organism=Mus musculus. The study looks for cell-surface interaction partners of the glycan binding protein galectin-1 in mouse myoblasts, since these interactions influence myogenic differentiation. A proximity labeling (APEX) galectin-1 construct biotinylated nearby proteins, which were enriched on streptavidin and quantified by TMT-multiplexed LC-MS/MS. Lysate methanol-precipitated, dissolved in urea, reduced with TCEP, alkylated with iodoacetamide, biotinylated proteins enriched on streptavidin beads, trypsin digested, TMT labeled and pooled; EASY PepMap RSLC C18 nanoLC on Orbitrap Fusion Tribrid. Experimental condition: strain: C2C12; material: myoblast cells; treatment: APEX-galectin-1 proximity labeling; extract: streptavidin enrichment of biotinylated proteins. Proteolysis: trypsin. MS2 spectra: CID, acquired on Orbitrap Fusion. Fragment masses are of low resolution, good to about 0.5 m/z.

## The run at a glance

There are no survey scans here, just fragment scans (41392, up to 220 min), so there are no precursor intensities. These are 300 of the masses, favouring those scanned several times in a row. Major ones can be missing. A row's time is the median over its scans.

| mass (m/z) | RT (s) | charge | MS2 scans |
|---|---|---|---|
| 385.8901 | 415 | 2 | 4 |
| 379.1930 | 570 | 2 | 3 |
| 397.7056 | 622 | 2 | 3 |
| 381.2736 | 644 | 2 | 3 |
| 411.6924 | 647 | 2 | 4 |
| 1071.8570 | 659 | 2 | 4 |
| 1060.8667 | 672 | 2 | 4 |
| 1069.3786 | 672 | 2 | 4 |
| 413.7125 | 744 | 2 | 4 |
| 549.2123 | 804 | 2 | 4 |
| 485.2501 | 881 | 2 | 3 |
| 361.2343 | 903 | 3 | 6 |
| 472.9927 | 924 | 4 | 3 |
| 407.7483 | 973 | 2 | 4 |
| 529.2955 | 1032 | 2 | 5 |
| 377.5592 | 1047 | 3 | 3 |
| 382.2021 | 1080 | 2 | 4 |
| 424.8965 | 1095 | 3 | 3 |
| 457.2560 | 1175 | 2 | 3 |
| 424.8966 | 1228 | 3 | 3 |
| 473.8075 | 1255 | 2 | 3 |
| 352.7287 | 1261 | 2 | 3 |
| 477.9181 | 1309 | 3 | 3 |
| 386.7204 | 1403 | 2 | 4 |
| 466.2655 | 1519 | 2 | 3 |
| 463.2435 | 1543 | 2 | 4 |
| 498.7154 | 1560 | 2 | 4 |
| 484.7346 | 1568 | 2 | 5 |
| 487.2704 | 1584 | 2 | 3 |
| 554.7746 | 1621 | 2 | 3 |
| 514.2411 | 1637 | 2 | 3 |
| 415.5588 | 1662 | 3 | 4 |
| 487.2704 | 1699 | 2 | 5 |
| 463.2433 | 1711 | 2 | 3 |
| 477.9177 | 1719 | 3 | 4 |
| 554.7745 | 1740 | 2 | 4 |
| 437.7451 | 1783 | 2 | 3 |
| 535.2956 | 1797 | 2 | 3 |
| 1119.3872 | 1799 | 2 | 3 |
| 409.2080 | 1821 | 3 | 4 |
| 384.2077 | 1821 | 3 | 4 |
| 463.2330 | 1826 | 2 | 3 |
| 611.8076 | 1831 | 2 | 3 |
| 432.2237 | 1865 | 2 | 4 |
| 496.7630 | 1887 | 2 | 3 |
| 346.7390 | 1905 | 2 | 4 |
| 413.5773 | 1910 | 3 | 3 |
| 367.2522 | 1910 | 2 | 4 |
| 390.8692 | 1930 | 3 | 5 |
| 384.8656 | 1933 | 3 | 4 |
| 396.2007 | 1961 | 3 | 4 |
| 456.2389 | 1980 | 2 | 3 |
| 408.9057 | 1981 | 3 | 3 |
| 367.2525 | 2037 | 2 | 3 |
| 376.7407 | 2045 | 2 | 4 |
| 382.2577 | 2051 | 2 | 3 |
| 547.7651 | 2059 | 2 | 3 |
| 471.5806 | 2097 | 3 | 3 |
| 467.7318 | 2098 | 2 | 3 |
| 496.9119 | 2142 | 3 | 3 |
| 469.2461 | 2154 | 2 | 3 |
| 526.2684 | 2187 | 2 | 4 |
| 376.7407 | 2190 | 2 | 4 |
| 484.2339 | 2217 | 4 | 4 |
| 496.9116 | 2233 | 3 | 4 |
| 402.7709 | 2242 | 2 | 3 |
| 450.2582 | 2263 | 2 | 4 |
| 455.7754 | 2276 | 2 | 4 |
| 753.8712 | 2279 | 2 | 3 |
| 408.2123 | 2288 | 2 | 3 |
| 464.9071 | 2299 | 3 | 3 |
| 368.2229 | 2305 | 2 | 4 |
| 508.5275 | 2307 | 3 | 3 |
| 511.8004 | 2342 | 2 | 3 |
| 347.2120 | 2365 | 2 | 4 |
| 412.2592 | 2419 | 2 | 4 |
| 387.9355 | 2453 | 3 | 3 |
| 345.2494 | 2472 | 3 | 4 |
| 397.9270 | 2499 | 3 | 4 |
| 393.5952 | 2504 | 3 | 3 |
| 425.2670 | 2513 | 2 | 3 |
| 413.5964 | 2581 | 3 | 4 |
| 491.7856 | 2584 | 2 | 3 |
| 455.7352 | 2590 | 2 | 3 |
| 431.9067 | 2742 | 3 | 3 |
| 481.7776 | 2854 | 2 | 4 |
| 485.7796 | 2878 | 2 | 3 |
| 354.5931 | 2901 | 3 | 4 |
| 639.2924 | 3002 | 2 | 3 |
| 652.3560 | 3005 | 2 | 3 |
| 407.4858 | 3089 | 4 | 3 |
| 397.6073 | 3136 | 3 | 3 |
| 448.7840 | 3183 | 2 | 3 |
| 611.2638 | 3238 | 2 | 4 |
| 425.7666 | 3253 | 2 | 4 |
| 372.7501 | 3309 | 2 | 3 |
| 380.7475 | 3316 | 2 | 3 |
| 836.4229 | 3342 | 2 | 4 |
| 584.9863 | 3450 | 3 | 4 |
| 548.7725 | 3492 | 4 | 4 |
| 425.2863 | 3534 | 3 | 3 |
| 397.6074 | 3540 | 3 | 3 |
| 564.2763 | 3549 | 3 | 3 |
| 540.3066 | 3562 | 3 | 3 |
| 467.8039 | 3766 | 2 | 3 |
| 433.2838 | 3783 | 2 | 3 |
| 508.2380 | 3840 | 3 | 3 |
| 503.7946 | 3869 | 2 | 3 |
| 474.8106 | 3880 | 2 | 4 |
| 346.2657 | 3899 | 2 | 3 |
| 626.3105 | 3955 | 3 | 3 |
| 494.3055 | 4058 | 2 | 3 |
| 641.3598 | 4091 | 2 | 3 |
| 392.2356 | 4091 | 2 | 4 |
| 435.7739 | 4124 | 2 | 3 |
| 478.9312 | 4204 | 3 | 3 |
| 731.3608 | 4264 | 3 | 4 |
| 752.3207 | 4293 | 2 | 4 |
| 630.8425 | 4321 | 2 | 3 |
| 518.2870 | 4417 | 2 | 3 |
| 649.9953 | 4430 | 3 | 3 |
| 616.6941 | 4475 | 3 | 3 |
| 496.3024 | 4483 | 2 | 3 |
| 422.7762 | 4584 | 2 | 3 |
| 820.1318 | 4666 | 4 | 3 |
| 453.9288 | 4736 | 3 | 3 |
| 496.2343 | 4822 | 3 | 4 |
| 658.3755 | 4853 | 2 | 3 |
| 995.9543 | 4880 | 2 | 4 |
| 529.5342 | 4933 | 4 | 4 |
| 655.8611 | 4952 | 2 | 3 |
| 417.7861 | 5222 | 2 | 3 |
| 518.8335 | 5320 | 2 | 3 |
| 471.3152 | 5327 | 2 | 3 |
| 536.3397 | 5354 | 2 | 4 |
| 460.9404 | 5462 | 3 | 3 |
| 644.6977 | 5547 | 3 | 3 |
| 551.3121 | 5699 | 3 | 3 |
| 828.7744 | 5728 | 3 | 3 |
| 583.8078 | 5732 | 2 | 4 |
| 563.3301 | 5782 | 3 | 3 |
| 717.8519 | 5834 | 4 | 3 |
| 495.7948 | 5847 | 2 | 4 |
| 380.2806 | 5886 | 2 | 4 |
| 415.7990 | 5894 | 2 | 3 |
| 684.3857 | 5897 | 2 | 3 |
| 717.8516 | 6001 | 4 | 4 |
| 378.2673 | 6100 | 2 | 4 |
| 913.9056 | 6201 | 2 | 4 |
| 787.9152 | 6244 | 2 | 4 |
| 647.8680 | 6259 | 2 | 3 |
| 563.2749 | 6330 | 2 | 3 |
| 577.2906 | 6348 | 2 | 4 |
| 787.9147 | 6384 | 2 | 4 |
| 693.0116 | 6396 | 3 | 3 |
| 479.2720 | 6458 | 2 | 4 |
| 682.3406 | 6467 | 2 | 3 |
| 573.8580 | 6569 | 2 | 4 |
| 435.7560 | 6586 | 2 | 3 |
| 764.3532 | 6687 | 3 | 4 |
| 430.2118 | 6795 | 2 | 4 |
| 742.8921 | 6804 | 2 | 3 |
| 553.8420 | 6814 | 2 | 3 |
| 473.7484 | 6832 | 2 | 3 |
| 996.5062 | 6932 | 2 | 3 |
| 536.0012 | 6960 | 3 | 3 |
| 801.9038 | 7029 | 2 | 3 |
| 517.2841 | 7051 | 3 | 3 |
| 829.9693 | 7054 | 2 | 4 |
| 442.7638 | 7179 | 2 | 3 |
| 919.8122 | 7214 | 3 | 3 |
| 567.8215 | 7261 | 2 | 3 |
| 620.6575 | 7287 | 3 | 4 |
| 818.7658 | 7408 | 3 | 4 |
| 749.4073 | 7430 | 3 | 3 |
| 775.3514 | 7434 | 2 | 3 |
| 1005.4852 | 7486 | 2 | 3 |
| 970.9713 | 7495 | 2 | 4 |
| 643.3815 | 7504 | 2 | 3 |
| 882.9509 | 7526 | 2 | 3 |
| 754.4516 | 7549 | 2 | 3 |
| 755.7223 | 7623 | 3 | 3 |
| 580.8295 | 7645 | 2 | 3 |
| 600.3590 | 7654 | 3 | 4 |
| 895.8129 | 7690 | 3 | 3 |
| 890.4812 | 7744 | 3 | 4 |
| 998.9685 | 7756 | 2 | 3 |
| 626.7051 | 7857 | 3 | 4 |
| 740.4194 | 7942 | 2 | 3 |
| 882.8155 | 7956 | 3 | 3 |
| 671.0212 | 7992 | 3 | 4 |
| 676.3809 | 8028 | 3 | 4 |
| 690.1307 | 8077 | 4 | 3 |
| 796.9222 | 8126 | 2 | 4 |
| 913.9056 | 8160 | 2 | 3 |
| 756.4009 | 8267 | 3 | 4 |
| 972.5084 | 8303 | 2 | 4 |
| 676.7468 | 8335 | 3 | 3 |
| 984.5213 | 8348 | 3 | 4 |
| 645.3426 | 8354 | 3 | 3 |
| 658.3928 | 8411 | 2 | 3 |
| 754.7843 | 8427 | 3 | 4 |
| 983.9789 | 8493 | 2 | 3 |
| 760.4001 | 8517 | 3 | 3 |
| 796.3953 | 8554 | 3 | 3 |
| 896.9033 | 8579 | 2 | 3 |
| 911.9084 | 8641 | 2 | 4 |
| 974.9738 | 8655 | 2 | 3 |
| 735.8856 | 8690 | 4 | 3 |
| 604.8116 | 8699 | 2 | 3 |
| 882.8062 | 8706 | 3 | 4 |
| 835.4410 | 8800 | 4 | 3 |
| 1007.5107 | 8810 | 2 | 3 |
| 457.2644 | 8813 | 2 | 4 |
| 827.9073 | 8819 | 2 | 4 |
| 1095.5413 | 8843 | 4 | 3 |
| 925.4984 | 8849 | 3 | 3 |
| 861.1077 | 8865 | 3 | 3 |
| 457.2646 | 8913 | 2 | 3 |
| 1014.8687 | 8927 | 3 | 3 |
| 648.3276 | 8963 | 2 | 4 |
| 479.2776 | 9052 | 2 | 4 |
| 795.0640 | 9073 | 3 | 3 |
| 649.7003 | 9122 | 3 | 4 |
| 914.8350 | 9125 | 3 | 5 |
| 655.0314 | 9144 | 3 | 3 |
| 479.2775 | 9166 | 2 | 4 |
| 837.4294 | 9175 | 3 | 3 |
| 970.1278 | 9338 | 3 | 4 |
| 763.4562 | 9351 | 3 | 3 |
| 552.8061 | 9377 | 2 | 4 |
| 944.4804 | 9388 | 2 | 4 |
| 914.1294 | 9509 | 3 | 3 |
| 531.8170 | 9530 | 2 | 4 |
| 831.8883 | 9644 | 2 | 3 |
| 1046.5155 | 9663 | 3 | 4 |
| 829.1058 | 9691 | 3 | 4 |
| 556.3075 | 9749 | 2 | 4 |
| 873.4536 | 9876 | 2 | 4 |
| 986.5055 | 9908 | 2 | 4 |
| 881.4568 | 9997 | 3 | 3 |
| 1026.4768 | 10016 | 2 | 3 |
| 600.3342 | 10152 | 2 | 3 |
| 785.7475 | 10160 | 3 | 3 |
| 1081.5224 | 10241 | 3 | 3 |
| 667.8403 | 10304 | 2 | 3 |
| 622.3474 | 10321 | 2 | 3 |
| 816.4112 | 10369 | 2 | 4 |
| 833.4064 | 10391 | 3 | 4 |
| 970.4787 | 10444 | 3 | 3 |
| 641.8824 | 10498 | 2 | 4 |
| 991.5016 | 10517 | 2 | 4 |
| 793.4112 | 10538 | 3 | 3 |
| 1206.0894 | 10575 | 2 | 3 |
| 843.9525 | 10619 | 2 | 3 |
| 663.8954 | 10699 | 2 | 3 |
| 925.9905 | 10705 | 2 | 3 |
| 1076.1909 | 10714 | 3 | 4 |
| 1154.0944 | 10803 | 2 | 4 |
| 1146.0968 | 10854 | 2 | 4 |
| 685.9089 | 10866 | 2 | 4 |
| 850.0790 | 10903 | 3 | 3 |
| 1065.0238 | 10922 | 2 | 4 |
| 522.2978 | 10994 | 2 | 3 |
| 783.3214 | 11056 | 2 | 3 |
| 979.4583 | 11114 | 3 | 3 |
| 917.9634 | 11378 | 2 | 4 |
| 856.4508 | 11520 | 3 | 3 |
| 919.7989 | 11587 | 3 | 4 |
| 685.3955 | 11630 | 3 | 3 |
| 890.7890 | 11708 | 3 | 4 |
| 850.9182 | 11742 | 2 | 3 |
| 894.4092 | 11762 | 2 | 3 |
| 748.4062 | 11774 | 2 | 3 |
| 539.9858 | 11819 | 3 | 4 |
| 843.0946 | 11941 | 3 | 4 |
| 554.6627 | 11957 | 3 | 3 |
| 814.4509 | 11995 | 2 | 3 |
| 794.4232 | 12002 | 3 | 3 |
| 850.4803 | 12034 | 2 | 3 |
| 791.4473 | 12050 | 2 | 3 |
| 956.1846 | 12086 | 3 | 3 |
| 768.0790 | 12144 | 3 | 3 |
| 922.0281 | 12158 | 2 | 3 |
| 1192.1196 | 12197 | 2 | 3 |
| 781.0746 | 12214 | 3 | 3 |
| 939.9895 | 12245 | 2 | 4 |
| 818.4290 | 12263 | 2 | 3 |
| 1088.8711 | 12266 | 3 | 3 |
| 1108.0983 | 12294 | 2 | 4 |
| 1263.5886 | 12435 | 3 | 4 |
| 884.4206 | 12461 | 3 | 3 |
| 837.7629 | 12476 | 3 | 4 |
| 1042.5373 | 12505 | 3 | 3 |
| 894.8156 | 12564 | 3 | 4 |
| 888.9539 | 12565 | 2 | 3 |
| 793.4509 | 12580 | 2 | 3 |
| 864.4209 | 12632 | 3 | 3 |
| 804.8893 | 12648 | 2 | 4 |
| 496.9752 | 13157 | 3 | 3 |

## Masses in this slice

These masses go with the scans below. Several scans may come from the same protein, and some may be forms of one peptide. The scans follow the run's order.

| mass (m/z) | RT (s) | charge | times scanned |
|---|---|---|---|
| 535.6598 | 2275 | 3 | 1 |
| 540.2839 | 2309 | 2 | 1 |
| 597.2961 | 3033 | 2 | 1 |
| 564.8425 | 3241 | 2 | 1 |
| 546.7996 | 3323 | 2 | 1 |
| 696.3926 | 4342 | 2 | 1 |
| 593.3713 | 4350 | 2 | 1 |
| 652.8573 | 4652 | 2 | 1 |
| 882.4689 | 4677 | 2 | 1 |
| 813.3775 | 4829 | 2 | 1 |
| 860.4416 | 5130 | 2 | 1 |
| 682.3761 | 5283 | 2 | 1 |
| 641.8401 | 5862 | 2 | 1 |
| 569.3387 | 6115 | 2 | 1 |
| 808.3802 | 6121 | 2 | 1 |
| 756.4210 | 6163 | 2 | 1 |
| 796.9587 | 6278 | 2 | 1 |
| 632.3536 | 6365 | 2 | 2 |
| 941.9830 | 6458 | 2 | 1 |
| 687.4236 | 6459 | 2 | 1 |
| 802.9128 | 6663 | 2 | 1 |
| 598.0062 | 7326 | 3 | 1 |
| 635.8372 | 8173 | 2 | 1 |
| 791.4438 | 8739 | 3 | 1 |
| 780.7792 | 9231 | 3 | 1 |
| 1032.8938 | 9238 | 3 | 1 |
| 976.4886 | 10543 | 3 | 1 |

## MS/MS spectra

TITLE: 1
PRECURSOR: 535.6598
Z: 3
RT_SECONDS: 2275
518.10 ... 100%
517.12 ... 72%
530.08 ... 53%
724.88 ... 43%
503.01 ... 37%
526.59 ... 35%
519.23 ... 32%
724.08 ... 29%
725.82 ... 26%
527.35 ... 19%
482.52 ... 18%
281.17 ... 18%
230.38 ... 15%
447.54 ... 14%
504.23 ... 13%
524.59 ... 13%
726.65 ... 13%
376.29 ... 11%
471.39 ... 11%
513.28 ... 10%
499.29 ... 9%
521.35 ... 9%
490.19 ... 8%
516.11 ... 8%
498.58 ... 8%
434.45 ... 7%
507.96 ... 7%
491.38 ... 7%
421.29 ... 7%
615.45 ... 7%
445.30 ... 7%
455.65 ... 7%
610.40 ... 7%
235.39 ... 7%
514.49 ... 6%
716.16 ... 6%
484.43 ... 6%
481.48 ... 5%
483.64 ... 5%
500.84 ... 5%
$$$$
Peak annotations: 376.29: y1, 447.54: y2, 610.40: y3, 724.88: y8^2, 498.58: b6^2, 615.45: b8^2, 530.08: parent-H2O^3
Possible sequences:
  RK(tmt)PQQQYAK(tmt), 99%

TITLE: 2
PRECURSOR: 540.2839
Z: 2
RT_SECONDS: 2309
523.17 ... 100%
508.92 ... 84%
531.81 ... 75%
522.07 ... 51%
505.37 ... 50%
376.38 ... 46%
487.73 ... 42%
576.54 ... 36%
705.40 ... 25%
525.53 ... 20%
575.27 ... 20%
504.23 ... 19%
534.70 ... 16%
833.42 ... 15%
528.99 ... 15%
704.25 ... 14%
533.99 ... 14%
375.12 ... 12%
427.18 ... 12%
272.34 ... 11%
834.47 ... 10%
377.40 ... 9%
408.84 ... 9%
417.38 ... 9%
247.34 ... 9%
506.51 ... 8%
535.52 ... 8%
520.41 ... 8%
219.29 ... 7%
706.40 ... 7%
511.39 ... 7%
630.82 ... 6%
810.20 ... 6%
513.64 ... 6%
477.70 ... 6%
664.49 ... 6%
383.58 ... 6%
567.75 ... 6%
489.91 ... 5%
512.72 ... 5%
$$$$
Peak annotations: 376.38: y1, 505.37: y2, 576.54: y3, 705.40: y4, 833.42: y5, 417.38: y5^2, 247.34: b2, 375.12: b3, 504.23: b4, 575.27: b5, 704.25: b6, 219.29: a2, 377.40: y1 13C, 506.51: y2 13C, 706.40: y4 13C, 834.47: y5 13C
Possible sequences:
  M(ox)VQEAEK(tmt), 99%

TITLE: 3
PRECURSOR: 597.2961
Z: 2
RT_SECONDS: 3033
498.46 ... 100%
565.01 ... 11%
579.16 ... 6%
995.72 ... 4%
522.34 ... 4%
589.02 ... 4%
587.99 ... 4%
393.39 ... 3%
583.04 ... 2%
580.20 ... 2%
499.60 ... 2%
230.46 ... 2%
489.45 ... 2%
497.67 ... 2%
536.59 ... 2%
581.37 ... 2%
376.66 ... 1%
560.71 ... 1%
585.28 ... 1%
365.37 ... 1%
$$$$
Peak annotations: 536.59: y2, 995.72: y6, 498.46: b5, 489.45: y6-H2O^2, 393.39: b4-H2O, 499.60: b5 13C
Possible sequences:
  VVPDSC(cam)C(cam)K(tmt), 80%
  something else, 20%

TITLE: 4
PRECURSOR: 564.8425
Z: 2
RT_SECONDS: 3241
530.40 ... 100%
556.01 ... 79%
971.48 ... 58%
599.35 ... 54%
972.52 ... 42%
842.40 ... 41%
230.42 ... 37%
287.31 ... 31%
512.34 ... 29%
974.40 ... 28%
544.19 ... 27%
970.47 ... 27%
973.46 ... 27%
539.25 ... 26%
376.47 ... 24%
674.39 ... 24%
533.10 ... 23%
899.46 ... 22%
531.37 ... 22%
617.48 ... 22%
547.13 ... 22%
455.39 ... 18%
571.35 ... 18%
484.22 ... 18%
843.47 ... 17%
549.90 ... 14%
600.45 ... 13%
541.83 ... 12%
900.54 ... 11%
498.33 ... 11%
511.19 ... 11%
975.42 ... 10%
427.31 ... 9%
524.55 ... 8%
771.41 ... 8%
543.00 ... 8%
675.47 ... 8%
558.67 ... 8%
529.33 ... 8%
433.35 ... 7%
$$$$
Peak annotations: 376.47: y1, 433.35: y2, 530.40: y3, 617.48: y4, 674.39: y5, 842.40: y7, 287.31: b1, 455.39: b3, 599.35: b5, 427.31: a3, 512.34: b4 or y3-H2O, 556.01: parent-H2O^2, 531.37: y3 13C, 600.45: b5 13C, 675.47: y5 13C, 843.47: y7 13C
Possible sequences:
  (tmt)-GPAGSPGK(tmt), 99%

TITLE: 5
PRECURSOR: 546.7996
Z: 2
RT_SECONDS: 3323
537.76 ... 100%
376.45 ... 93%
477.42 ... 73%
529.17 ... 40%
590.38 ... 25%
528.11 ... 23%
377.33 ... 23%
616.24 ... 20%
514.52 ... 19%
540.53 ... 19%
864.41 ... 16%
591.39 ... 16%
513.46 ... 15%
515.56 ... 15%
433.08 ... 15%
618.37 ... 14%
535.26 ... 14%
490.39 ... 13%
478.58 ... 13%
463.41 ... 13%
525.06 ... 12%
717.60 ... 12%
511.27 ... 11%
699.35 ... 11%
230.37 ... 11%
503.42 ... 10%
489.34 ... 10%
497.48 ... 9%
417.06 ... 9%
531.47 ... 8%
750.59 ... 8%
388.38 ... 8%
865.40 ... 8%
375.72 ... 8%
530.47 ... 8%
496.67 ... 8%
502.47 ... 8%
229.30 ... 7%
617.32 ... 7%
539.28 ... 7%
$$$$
Peak annotations: 376.45: y1, 477.42: y2, 590.38: y3, 750.59: y4, 375.72: y4^2, 864.41: y6, 433.08: y6^2, 497.48: y7^2, 229.30: b2, 503.42: b5, 616.24: b6, 699.35: b7-H2O, 537.76: parent-H2O^2, 377.33: y1 13C, 478.58: y2 13C, 617.32: b6 13C, 865.40: y6 13C
Possible sequences:
  VEGGC(cam)ITK(tmt), 99%

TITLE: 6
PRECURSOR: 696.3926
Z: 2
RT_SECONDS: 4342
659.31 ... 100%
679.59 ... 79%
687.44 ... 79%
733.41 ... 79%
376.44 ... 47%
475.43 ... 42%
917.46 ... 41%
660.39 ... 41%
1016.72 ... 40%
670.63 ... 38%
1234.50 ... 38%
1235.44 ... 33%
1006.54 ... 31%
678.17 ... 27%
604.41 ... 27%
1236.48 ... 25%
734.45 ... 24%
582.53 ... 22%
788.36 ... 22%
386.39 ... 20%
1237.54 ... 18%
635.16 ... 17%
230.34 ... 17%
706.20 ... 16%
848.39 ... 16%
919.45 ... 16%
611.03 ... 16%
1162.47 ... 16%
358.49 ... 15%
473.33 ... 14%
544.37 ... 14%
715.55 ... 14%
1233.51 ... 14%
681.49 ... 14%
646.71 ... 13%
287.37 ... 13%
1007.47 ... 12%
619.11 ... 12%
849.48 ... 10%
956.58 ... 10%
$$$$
Peak annotations: 376.44: y1, 475.43: y2, 604.41: y3, 733.41: y4, 848.39: y5, 919.45: y6, 1006.54: y7, 287.37: b1, 386.39: b2, 473.33: b3, 544.37: b4, 659.31: b5, 788.36: b6, 917.46: b7, 1016.72: b8, 687.44: parent-H2O^2, 660.39: b5 13C, 734.45: y4 13C, 849.48: y5 13C, 1007.47: y7 13C
Possible sequences:
  (tmt)-GVSADEEVK(tmt), 99%

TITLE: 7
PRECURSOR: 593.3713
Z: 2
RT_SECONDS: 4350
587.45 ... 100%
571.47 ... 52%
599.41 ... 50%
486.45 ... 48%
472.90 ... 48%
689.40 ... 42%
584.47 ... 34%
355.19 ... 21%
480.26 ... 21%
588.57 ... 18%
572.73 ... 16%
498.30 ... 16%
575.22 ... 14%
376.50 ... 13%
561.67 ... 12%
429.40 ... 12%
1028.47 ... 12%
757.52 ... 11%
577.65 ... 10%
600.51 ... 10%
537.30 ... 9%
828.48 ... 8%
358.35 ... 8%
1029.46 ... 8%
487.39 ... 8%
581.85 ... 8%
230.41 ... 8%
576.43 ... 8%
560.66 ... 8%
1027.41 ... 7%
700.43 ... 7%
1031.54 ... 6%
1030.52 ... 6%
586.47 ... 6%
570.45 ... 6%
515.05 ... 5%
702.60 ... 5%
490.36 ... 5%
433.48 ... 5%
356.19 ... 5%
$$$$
Peak annotations: 376.50: y1, 433.48: y2, 490.36: y3, 587.45: y4, 700.43: y5, 757.52: y6, 828.48: y7, 358.35: b2, 429.40: b3, 486.45: b4, 599.41: b5, 570.45: y4-NH3, 584.47: parent-H2O^2, 487.39: b4 13C, 588.57: y4 13C, 600.51: b5 13C
Possible sequences:
  (tmt)-GAAGIPGGK(tmt), 99%

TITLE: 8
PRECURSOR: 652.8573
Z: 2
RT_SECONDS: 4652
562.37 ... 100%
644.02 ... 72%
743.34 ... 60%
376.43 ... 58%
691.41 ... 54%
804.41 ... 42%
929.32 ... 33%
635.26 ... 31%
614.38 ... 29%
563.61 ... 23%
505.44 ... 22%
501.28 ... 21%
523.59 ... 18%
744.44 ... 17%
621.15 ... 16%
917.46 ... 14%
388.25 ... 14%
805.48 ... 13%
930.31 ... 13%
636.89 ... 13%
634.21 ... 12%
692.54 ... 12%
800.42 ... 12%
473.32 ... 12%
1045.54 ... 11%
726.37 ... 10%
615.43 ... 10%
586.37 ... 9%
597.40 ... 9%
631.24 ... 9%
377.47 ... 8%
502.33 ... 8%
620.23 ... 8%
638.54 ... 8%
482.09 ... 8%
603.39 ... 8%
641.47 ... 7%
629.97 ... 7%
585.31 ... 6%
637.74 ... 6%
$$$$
Peak annotations: 376.43: y1, 505.44: y2, 562.37: y3, 691.41: y4, 804.41: y5, 917.46: y6, 1045.54: y7, 523.59: y7^2, 603.39: y8^2, 388.25: b3, 501.28: b4, 614.38: b5, 743.34: b6, 800.42: b7, 929.32: b8, 597.40: b5-NH3, 726.37: b6-NH3, 473.32: a4, 586.37: a5, 644.02: parent-H2O^2, 377.47: y1 13C, 502.33: b4 13C, 615.43: b5 13C, 692.54: y4 13C, 744.44: b6 13C, 805.48: y5 13C, 930.31: b8 13C
Possible sequences:
  VC(cam)QILEGEK(tmt), 99%

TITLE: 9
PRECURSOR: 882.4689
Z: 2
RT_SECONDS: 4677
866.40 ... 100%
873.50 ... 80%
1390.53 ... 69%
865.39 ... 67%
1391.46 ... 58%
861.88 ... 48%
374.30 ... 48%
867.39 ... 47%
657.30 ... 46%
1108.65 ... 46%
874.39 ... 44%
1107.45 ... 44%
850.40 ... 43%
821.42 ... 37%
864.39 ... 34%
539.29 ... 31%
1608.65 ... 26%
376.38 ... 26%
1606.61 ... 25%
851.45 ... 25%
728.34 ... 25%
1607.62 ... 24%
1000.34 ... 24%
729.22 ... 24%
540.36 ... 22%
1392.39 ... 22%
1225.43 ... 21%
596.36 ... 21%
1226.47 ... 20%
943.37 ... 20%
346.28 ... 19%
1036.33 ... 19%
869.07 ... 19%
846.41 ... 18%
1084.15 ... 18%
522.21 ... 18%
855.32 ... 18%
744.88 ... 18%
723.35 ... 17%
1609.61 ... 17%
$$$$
Peak annotations: 539.29: y5, 596.36: y6, 821.42: y9, 1036.33: y12, 1107.45: y13, 1390.53: y16, 374.30: b2, 657.30: b5, 728.34: b6, 943.37: b9, 1000.34: b10, 1225.43: b13, 522.21: y5-NH3, 346.28: a2, 873.50: parent-H2O^2, 1226.47: b13 13C, 1391.46: y16 13C
Possible sequences:
  (tmt)-GSPGEAGSAGPAGPPGLR, 75%
  something else, 25%

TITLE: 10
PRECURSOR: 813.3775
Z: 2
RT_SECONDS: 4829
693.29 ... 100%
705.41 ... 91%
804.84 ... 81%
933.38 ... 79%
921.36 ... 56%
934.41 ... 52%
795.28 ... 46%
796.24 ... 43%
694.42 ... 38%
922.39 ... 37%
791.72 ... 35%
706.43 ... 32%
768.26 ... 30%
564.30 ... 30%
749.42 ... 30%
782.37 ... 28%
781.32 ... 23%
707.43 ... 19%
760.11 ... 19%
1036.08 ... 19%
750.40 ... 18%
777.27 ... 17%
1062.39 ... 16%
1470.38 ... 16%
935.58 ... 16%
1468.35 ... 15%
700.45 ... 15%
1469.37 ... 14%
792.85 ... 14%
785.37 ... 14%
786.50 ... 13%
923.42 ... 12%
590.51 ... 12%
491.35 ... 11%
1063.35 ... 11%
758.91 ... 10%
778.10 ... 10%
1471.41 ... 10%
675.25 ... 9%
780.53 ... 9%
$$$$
Peak annotations: 564.30: y5, 693.29: y6, 921.36: y8, 491.35: b2, 590.51: b3, 705.41: b4, 933.38: b6, 1062.39: b7, 675.25: y6-H2O, 694.42: y6 13C, 706.43: b4 13C, 922.39: y8 13C, 934.41: b6 13C, 1063.35: b7 13C
Possible sequences:
  (tmt)-TC(cam)VDIDEC(cam)ATGR, 90%

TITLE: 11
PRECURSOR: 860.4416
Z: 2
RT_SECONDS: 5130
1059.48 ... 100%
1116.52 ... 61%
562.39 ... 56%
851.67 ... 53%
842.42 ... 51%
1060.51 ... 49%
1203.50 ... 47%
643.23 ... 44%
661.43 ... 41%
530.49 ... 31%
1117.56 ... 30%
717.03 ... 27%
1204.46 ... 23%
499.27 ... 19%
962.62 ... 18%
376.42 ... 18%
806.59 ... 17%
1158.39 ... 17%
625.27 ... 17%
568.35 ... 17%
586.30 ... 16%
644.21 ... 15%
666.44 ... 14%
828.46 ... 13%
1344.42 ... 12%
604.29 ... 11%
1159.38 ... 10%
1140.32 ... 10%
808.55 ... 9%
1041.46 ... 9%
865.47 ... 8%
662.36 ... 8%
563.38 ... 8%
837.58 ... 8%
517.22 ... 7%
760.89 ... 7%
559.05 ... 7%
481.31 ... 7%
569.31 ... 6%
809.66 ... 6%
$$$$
Peak annotations: 376.42: y1, 562.39: y3, 661.43: y4, 808.55: y5, 865.47: y6, 962.62: y7, 530.49: y8^2, 1116.52: y9, 559.05: y9^2, 1203.50: y10, 666.44: y12^2, 717.03: y13^2, 517.22: b6, 604.29: b7, 1158.39: b13, 1344.42: b15, 499.27: b6-H2O, 586.30: b7-H2O, 643.23: b8-H2O, 837.58: b10-H2O, 1041.46: b12-H2O, 1059.48: y8 or b12, 851.67: parent-H2O^2, 563.38: y3 13C, 644.21: b8-H2O 13C, 662.36: y4 13C, 809.66: y5 13C, 1117.56: y9 13C, 1159.38: b13 13C, 1204.46: y10 13C
Possible sequences:
  TGETGASGPPGFVGEK(tmt), 99%

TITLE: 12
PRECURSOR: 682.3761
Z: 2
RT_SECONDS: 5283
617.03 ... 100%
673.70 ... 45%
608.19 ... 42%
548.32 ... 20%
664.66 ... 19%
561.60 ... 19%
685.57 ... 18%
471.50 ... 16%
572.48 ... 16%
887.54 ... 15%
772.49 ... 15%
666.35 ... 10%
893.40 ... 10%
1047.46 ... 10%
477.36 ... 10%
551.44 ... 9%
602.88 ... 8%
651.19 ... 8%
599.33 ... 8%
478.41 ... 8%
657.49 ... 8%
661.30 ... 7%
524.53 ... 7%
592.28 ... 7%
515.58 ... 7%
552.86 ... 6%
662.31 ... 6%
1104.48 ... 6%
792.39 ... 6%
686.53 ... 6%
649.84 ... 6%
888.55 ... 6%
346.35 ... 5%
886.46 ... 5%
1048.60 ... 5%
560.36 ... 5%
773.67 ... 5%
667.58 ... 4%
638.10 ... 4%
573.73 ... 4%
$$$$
Peak annotations: 477.36: y4, 592.28: y5, 792.39: y7, 893.40: y8, 471.50: b2, 572.48: b3, 685.57: b4, 772.49: b5, 887.54: b6, 1047.46: b7, 1104.48: b8, 617.03: b9^2, 661.30: y6-H2O, 657.49: a4, 673.70: parent-H2O^2, 686.53: b4 13C, 773.67: b5 13C, 888.55: b6 13C, 1048.60: b7 13C
Possible sequences:
  K(tmt)ITISDC(cam)GQL, 90%

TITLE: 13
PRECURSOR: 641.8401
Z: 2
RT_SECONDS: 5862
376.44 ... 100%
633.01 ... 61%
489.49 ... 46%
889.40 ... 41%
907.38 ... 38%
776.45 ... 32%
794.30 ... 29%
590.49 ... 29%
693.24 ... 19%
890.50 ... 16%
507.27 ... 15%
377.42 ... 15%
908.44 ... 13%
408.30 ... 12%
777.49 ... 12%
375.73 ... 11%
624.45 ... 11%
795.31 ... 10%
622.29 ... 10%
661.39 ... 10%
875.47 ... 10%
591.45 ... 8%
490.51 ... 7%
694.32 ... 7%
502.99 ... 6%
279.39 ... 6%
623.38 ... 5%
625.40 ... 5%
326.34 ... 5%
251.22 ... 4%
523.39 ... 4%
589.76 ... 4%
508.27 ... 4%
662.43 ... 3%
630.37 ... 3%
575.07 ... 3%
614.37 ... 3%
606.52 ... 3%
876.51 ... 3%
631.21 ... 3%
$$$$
Peak annotations: 376.44: y1, 489.49: y2, 590.49: y3, 661.39: y4, 776.45: y5, 875.47: y6, 502.99: y7^2, 408.30: b3, 507.27: b4, 622.29: b5, 693.24: b6, 794.30: b7, 907.38: b8, 889.40: b8-H2O, 251.22: a2, 633.01: parent-H2O^2, 377.42: y1 13C, 490.51: y2 13C, 508.27: b4 13C, 591.45: y3 13C, 623.38: b5 13C, 662.43: y4 13C, 694.32: b6 13C, 777.49: y5 13C, 795.31: b7 13C, 876.51: y6 13C, 890.50: b8-H2O 13C, 908.44: b8 13C
Possible sequences:
  DYEVDATLK(tmt), 99%

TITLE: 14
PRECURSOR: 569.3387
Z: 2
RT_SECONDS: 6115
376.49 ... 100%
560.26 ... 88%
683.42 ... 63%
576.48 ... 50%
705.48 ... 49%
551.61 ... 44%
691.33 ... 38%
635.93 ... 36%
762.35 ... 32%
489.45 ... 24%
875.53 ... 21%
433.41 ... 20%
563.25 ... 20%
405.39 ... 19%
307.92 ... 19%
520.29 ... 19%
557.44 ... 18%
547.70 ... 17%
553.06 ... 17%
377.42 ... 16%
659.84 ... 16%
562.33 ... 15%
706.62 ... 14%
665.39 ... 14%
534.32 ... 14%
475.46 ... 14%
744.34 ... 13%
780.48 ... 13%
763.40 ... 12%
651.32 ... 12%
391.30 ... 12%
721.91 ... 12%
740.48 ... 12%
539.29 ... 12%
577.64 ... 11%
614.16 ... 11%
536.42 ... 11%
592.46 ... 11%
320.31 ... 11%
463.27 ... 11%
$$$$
Peak annotations: 376.49: y1, 489.45: y2, 576.48: y3, 705.48: y4, 875.53: y6, 320.31: b3, 433.41: b4, 562.33: b5, 762.35: b7, 534.32: a5, 560.26: parent-H2O^2, 377.42: y1 13C, 577.64: y3 13C, 706.62: y4 13C, 763.40: b7 13C
Possible sequences:
  VYGLESLK(tmt), 99%

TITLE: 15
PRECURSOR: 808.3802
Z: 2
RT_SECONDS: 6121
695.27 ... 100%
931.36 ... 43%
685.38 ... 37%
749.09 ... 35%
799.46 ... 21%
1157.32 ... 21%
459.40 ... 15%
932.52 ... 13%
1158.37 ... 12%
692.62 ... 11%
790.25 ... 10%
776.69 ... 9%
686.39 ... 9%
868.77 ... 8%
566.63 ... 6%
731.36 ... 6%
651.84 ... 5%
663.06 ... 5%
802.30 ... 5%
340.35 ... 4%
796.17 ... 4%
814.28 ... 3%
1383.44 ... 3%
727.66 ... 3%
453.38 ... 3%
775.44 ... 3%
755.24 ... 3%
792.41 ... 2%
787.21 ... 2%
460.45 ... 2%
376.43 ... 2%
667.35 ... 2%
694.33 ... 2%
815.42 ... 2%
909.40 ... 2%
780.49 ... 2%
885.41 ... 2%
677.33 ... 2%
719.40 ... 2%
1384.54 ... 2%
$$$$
Peak annotations: 459.40: y4, 685.38: y6, 814.28: y7, 731.36: b5, 802.30: b6, 931.36: b7, 1157.32: b9, 1383.44: b11, 667.35: y6-H2O, 796.17: y7-H2O, 799.46: parent-H2O^2, 460.45: y4 13C, 686.39: y6 13C, 815.42: y7 13C, 932.52: b7 13C, 1158.37: b9 13C, 1384.54: b11 13C
Possible sequences:
  (tmt)-GDEAEAEPEPELT, 90%

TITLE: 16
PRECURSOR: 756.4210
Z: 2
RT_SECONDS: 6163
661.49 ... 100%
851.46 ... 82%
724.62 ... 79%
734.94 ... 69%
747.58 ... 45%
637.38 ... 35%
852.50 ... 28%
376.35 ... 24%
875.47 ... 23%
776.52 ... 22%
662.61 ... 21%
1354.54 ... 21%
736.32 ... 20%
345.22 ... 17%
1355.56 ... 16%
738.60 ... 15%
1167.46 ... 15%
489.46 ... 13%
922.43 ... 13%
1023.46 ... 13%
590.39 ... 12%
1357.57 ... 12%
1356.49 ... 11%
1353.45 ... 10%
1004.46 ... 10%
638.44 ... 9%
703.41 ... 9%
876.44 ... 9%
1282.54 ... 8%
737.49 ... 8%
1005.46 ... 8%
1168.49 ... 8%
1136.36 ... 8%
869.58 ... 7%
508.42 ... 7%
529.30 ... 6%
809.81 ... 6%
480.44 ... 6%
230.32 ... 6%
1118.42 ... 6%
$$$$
Compared with scan 13, the neutral mass is about 229.16 Da heavier. Shared peaks include scan 13's y1, y2, y3, y4, y5 and y6. Shifted by that mass: scan 13's b3 to 637.38, b4 to 736.32, b5 to 851.46, b6 to 922.43, b7 to 1023.46.
Peak annotations: 376.35: y1, 489.46: y2, 590.39: y3, 661.49: y4, 776.52: y5, 875.47: y6, 1004.46: y7, 1167.46: y8, 345.22: b1, 508.42: b2, 637.38: b3, 736.32: b4, 851.46: b5, 922.43: b6, 1023.46: b7, 1136.36: b8, 1118.42: b8-H2O, 480.44: a2, 747.58: parent-H2O^2, 638.44: b3 13C, 662.61: y4 13C, 737.49: b4 13C, 852.50: b5 13C, 876.44: y6 13C, 1168.49: y8 13C
Possible sequences:
  (tmt)-DYEVDATLK(tmt), 99%

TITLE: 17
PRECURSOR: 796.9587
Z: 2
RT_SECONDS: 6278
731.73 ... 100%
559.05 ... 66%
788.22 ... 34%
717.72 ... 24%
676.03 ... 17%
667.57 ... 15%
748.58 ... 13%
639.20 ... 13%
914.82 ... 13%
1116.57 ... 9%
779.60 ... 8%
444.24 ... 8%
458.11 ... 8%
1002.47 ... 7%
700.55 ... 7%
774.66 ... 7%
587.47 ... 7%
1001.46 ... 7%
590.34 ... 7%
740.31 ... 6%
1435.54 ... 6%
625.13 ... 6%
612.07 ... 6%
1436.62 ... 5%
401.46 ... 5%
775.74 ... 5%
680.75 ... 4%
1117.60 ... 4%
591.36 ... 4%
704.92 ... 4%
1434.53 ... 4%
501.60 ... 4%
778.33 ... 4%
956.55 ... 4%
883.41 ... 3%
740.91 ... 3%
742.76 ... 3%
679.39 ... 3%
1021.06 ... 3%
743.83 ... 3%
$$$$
Relative to scan 12, the neutral mass is about 229.17 Da heavier. Shifted by that mass, divided by the ion's charge: that scan's b2 to 700.55, b4 to 914.82, b6 to 1116.57, b9^2 to 731.73.
Peak annotations: 679.39: y6, 587.47: b1, 700.55: b2, 914.82: b4, 1116.57: b6, 559.05: b6^2, 639.20: b7^2, 667.57: b8^2, 731.73: b9^2, 788.22: parent-H2O^2, 1117.60: b6 13C
Possible sequences:
  (tmt)-K(tmt)ITISDC(cam)GQL, 99%

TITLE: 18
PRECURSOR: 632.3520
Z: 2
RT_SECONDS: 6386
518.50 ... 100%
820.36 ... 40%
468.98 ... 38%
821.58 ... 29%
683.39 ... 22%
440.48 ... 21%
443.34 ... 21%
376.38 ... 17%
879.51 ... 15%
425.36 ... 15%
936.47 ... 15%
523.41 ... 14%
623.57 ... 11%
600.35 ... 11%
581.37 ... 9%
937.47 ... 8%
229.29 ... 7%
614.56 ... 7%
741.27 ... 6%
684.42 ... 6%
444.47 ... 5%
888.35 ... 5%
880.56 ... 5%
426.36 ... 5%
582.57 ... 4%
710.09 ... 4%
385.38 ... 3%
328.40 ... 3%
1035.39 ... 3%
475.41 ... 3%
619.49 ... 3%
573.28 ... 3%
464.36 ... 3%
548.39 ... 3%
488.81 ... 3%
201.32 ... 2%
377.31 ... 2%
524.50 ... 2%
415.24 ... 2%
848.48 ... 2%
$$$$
Peak annotations: 376.38: y1, 523.41: y2, 683.39: y3, 879.51: y5, 440.48: y5^2, 936.47: y6, 468.98: y6^2, 518.50: y7^2, 229.29: b2, 328.40: b3, 385.38: b4, 581.37: b6, 741.27: b7, 888.35: b8, 464.36: b5-H2O, 201.32: a2, 623.57: parent-H2O^2, 377.31: y1 13C, 524.50: y2 13C, 684.42: y3 13C, 880.56: y5 13C, 937.47: y6 13C
Possible sequences:
  VEVGPVC(cam)FK(tmt), 99%

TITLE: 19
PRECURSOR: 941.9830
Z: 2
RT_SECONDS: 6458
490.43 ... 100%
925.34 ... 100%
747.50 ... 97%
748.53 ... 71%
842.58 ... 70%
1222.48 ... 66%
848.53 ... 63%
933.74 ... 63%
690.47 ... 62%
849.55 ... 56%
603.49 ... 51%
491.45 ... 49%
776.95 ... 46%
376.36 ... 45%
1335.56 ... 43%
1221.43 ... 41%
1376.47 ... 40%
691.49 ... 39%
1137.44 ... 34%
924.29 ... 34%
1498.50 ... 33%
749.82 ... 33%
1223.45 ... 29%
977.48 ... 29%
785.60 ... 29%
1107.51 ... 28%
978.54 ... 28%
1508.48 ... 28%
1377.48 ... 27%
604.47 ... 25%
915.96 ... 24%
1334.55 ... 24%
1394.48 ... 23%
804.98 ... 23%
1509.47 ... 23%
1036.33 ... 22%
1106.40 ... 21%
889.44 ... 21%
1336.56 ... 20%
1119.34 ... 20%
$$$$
Peak annotations: 376.36: y1, 490.43: y2, 603.49: y3, 690.47: y4, 747.50: y5, 848.53: y6, 977.48: y7, 1106.40: y8, 1221.43: y9, 1334.55: y10, 749.82: y11^2, 889.44: b8-NH3, 1119.34: b10-NH3, 604.47: y3 13C
Possible sequences:
  NSIAYLDEETGSLNK(tmt), 99%

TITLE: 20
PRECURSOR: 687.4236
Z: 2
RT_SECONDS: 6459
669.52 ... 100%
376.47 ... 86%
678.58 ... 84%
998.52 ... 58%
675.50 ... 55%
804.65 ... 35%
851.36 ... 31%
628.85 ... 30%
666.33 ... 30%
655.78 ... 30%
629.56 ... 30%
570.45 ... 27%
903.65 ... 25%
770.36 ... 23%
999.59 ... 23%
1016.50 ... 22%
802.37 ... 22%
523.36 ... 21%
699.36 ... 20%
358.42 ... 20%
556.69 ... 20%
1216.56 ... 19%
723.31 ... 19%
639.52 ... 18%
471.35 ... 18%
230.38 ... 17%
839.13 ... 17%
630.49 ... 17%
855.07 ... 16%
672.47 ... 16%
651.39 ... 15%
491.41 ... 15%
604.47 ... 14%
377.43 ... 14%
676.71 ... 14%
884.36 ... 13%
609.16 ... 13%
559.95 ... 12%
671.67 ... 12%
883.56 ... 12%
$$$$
Peak annotations: 376.47: y1, 491.41: y2, 604.47: y3, 675.50: y4, 804.65: y5, 903.65: y6, 1016.50: y7, 471.35: b2, 570.45: b3, 699.36: b4, 770.36: b5, 883.56: b6, 998.52: b7, 358.42: b1 or y1-H2O, 678.58: parent-H2O^2, 377.43: y1 13C, 999.59: b7 13C
Possible sequences:
  (tmt)-QLVEALDK(tmt), 99%

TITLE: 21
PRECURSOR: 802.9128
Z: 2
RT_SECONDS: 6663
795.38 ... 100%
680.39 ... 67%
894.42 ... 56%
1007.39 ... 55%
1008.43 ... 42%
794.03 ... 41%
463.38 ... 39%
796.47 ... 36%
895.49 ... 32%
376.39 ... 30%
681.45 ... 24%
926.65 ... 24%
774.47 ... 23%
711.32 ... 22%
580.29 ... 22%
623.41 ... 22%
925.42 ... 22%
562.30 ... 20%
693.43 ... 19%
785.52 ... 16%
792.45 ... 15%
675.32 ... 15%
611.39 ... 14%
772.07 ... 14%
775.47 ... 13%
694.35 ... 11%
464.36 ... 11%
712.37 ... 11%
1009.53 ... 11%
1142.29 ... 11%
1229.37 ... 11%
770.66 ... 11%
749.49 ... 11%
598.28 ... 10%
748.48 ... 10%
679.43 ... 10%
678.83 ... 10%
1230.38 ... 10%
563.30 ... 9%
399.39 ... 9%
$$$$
Peak annotations: 376.39: y1, 463.38: y2, 623.41: y3, 680.39: y4, 795.38: y5, 894.42: y6, 1007.39: y7, 678.83: y10^2, 598.28: b5, 711.32: b6, 925.42: b8, 580.29: b5-H2O, 693.43: b6-H2O, 792.45: b7-H2O, 794.03: parent-H2O^2, 464.36: y2 13C, 681.45: y4 13C, 694.35: b6-H2O 13C, 712.37: b6 13C, 796.47: y5 13C, 895.49: y6 13C, 1008.43: y7 13C
Possible sequences:
  FTYSVLVDGC(cam)SK(tmt), 99%

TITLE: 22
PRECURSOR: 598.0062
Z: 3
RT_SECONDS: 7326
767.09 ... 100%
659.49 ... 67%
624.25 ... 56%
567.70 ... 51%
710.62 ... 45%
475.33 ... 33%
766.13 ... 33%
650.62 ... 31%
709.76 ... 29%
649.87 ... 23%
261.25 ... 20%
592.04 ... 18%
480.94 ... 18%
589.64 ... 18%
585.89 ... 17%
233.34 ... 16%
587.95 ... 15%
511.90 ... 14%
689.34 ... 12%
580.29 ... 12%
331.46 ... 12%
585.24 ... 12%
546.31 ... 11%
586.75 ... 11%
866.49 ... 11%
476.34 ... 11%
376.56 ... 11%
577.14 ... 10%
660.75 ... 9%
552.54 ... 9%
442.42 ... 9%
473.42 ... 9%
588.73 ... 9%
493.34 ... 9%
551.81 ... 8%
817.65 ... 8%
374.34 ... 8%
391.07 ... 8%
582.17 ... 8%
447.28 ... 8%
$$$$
Peak annotations: 376.56: y1, 567.70: y7^2, 624.25: y8^2, 766.13: y11^2, 261.25: b2, 374.34: b3, 475.33: b4, 546.31: b5, 233.34: a2, 659.49: b6 or y9^2, 476.34: b4 13C
Possible sequences:
  FIITALPSIYHC(cam)K(tmt), 95%

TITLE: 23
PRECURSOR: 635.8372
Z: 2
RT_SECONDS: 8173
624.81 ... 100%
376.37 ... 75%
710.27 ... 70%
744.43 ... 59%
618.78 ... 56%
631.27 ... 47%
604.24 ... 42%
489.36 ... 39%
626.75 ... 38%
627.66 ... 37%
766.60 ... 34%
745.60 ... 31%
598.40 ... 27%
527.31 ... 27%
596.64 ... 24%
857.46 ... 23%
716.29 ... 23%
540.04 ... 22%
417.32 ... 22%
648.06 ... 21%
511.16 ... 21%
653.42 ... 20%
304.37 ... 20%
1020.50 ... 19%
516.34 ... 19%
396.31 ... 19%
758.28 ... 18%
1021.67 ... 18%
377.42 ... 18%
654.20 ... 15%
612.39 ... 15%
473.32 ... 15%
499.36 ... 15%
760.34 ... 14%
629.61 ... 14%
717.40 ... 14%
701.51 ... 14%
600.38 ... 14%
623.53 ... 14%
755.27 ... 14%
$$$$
Peak annotations: 304.37: y2, 417.32: y3, 516.34: y4, 631.27: y5, 744.43: y6, 857.46: y7, 1020.50: y8, 527.31: b4, 755.27: b6, 396.31: b3-H2O, 499.36: a4 or y4-NH3, 626.75: parent-H2O^2, 745.60: y6 13C
Possible sequences:
  YSYLLDVLER, 99%

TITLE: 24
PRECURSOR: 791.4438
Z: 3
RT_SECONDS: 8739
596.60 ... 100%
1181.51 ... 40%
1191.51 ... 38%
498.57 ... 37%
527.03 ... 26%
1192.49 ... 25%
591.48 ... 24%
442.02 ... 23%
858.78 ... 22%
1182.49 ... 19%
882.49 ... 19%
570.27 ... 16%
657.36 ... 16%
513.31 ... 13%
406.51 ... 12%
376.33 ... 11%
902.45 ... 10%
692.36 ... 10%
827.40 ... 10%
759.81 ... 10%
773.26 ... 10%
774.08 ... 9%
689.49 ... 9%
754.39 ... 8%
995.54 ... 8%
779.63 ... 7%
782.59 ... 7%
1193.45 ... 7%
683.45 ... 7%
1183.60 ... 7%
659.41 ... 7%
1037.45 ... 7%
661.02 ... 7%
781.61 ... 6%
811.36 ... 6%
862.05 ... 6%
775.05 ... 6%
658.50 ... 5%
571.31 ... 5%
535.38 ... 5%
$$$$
Peak annotations: 657.36: y7, 827.40: y9, 1037.45: y11, 1191.51: y13, 596.60: y13^2, 661.02: y14^2, 689.49: y15^2, 781.61: y17^2, 683.45: b5, 754.39: b6, 811.36: b7, 882.49: b8, 995.54: b9, 498.57: b9^2, 527.03: b10^2, 1181.51: b11, 591.48: b11^2, 858.78: b17^2, 659.41: b13-H2O^2, 513.31: b3 or y5, 570.27: y6 or b4, 902.45: y20^2 or b18^2, 658.50: y7 13C, 1182.49: b11 13C, 1192.49: y13 13C
Possible sequences:
  (tmt)-GLP(ox)GIAGALGEPGPLGISGPP(ox)GAR, 35%
  something else, 65%

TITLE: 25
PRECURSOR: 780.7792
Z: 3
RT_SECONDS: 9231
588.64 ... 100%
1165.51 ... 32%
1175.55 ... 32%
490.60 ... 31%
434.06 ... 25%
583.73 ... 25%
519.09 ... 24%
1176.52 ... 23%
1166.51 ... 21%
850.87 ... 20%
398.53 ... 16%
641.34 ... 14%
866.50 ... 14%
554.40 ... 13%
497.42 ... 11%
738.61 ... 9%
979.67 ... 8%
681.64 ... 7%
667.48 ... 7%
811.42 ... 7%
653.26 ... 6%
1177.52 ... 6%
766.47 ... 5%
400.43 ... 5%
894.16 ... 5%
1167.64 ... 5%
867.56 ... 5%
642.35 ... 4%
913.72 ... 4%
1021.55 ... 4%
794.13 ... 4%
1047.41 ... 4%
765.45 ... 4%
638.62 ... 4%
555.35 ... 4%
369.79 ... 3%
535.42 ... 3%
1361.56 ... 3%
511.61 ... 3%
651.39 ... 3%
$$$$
Peak annotations: 641.34: y7, 811.42: y9, 1021.55: y11, 511.61: y11^2, 1175.55: y13, 588.64: y13^2, 653.26: y14^2, 681.64: y15^2, 667.48: b5, 738.61: b6, 398.53: b7^2, 866.50: b8, 434.06: b8^2, 979.67: b9, 490.60: b9^2, 519.09: b10^2, 1165.51: b11, 583.73: b11^2, 765.45: b15^2, 794.13: b16^2, 850.87: b17^2, 651.39: b13-H2O^2, 497.42: y5 or b3, 554.40: y6 or b4, 642.35: y7 13C, 867.56: b8 13C, 1166.51: b11 13C, 1176.52: y13 13C
Possible sequences:
  (tmt)-GLPGIAGALGEPGPLGISGPPGAR, 99%

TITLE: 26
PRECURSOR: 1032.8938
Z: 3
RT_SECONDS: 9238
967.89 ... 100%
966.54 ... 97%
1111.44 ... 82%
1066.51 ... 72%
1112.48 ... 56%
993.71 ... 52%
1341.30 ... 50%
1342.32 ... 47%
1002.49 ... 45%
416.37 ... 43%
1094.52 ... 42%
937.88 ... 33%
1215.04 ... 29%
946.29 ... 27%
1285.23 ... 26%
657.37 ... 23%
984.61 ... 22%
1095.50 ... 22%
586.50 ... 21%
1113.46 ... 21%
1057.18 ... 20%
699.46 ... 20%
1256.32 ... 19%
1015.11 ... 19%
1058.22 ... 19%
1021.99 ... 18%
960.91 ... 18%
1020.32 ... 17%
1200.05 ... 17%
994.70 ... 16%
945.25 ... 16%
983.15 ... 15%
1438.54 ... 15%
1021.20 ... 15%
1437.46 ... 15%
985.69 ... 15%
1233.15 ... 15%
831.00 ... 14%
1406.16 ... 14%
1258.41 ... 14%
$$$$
Peak annotations: 416.37: y4, 586.50: y6, 699.46: y7, 966.54: y10, 1094.52: y12, 945.25: y21^2, 993.71: y22^2, 1406.16: y32^2, 657.37: b5, 1111.44: b11, 1002.49: b21^2, 1066.51: b23^2, 1200.05: b26^2, 1256.32: b27^2, 1341.30: b29^2, 984.61: y22-H2O^2, 1020.32: y23-H2O^2, 1057.18: b23-H2O^2, 1095.50: y12 13C, 1112.48: b11 13C
Possible sequences:
  (tmt)-GPSGEPGTAGAPGTAGPQGLLGAPGILGLPGSR, 90%

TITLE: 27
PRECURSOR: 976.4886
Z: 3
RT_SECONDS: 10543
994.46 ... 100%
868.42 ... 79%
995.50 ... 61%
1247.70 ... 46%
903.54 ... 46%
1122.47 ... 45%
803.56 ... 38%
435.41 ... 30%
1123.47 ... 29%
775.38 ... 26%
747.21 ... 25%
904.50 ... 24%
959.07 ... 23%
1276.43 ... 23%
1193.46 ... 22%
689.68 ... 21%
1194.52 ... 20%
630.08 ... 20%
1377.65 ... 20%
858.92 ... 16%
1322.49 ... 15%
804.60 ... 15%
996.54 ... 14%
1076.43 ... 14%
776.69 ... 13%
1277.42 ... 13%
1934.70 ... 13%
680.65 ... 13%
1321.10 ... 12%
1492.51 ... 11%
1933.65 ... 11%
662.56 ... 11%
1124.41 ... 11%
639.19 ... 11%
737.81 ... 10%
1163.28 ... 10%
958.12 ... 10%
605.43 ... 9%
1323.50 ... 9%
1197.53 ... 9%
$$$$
Peak annotations: 435.41: y3, 605.43: y5, 994.46: y8, 1122.47: y9, 1193.46: y10, 1322.49: y11, 1247.70: y22^2, 775.38: b5, 1076.43: b8, 1163.28: b9, 1276.43: b10, 1377.65: b11, 1492.51: b12, 803.56: b13^2, 868.42: b14^2, 903.54: b15^2, 1933.65: b16, 1197.53: b20^2, 737.81: b12-H2O^2, 858.92: b14-H2O^2, 747.21: b12^2 or a5, 1321.10: y23^2 or b22^2, 995.50: y8 13C, 1123.47: y9 13C, 1194.52: y10 13C, 1277.42: b10 13C, 1323.50: y11 13C, 1934.70: b16 13C
Possible sequences:
  (tmt)-GM(ox)LDIGDESLTDLEAQPYEAVFLR, 99%

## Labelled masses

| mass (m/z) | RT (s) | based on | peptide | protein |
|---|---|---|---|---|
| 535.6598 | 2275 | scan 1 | RK(tmt)PQQQYAK(tmt) | Tmx1 |
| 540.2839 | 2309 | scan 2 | M(ox)VQEAEK(tmt) | Hspa8 |
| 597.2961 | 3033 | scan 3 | VVPDSC(cam)C(cam)K(tmt) (uncertain) | Cd151, if the peptide is right |
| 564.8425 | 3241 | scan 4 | (tmt)-GPAGSPGK(tmt) | Col1a2 |
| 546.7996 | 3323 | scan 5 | VEGGC(cam)ITK(tmt) | Cd151 |
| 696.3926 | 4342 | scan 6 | (tmt)-GVSADEEVK(tmt) | Npnt |
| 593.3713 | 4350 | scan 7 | (tmt)-GAAGIPGGK(tmt) | Col1a2 |
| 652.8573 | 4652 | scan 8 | VC(cam)QILEGEK(tmt) | Insr |
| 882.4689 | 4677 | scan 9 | (tmt)-GSPGEAGSAGPAGPPGLR (uncertain) | Col1a2, if the peptide is right |
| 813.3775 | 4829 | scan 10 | (tmt)-TC(cam)VDIDEC(cam)ATGR | Npnt |
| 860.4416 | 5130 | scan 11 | TGETGASGPPGFVGEK(tmt) | Col1a2 |
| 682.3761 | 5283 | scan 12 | K(tmt)ITISDC(cam)GQL | Ppia |
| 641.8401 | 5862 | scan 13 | DYEVDATLK(tmt) | Col1a2 |
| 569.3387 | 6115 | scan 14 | VYGLESLK(tmt) | Insr |
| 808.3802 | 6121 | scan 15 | (tmt)-GDEAEAEPEPELT | P3h4 |
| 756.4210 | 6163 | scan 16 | (tmt)-DYEVDATLK(tmt) | Col1a2 |
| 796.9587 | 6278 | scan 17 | (tmt)-K(tmt)ITISDC(cam)GQL | Ppia |
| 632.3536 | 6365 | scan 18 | VEVGPVC(cam)FK(tmt) | Col1a2 |
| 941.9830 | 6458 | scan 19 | NSIAYLDEETGSLNK(tmt) | Col1a2 |
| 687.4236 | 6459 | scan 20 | (tmt)-QLVEALDK(tmt) | Fgfr4 |
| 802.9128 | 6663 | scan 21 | FTYSVLVDGC(cam)SK(tmt) | Col1a2 |
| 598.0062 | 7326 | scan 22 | FIITALPSIYHC(cam)K(tmt) | Tmx1 |
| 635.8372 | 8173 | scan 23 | YSYLLDVLER | Fgfr4 |
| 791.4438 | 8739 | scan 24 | (tmt)-GLP(ox)GIAGALGEPGPLGISGPP(ox)GAR (only a guess) | Col1a2, if the peptide is right |
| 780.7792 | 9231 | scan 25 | (tmt)-GLPGIAGALGEPGPLGISGPPGAR | Col1a2 |
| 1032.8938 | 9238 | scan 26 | (tmt)-GPSGEPGTAGAPGTAGPQGLLGAPGILGLPGSR | Col1a2 |
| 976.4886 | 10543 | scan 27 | (tmt)-GM(ox)LDIGDESLTDLEAQPYEAVFLR | P3h4 |

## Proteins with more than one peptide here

- Scans 1 and 22: 2 peptides of Thioredoxin-related transmembrane protein 1 (Tmx1, Q8VBT0). These scans cover residues 95-107 and 212-220 of its 278 residues.
- Scans 4, 7, 11, 13, 16, 18, 19, 21, 25 and 26: 9 peptides of Collagen alpha-2(I) chain (Col1a2, Q01149). These scans cover residues 139-146, 652-660, 837-885, 889-912, 1138-1146, 1280-1294, 1314-1325 and 1364-1372 of its 1372 residues. Scans 9 and 24 may belong here too.
- Scans 6 and 10: 2 peptides of Nephronectin (Npnt, Q91V88). These scans cover residues 166-177 and 404-412 of its 561 residues.
- Scans 8 and 14: 2 peptides of Insulin receptor (Insr, P15208). These scans cover residues 93-100 and 338-346 of its 1372 residues.
- Scans 15 and 27: 2 peptides of Endoplasmic reticulum protein SC65 (P3h4, Q8K2B0). These scans cover residues 193-216 and 431-443 of its 443 residues.
- Scans 20 and 23: 2 peptides of Fibroblast growth factor receptor 4 (Fgfr4, Q03142). These scans cover residues 232-241 and 735-742 of its 799 residues.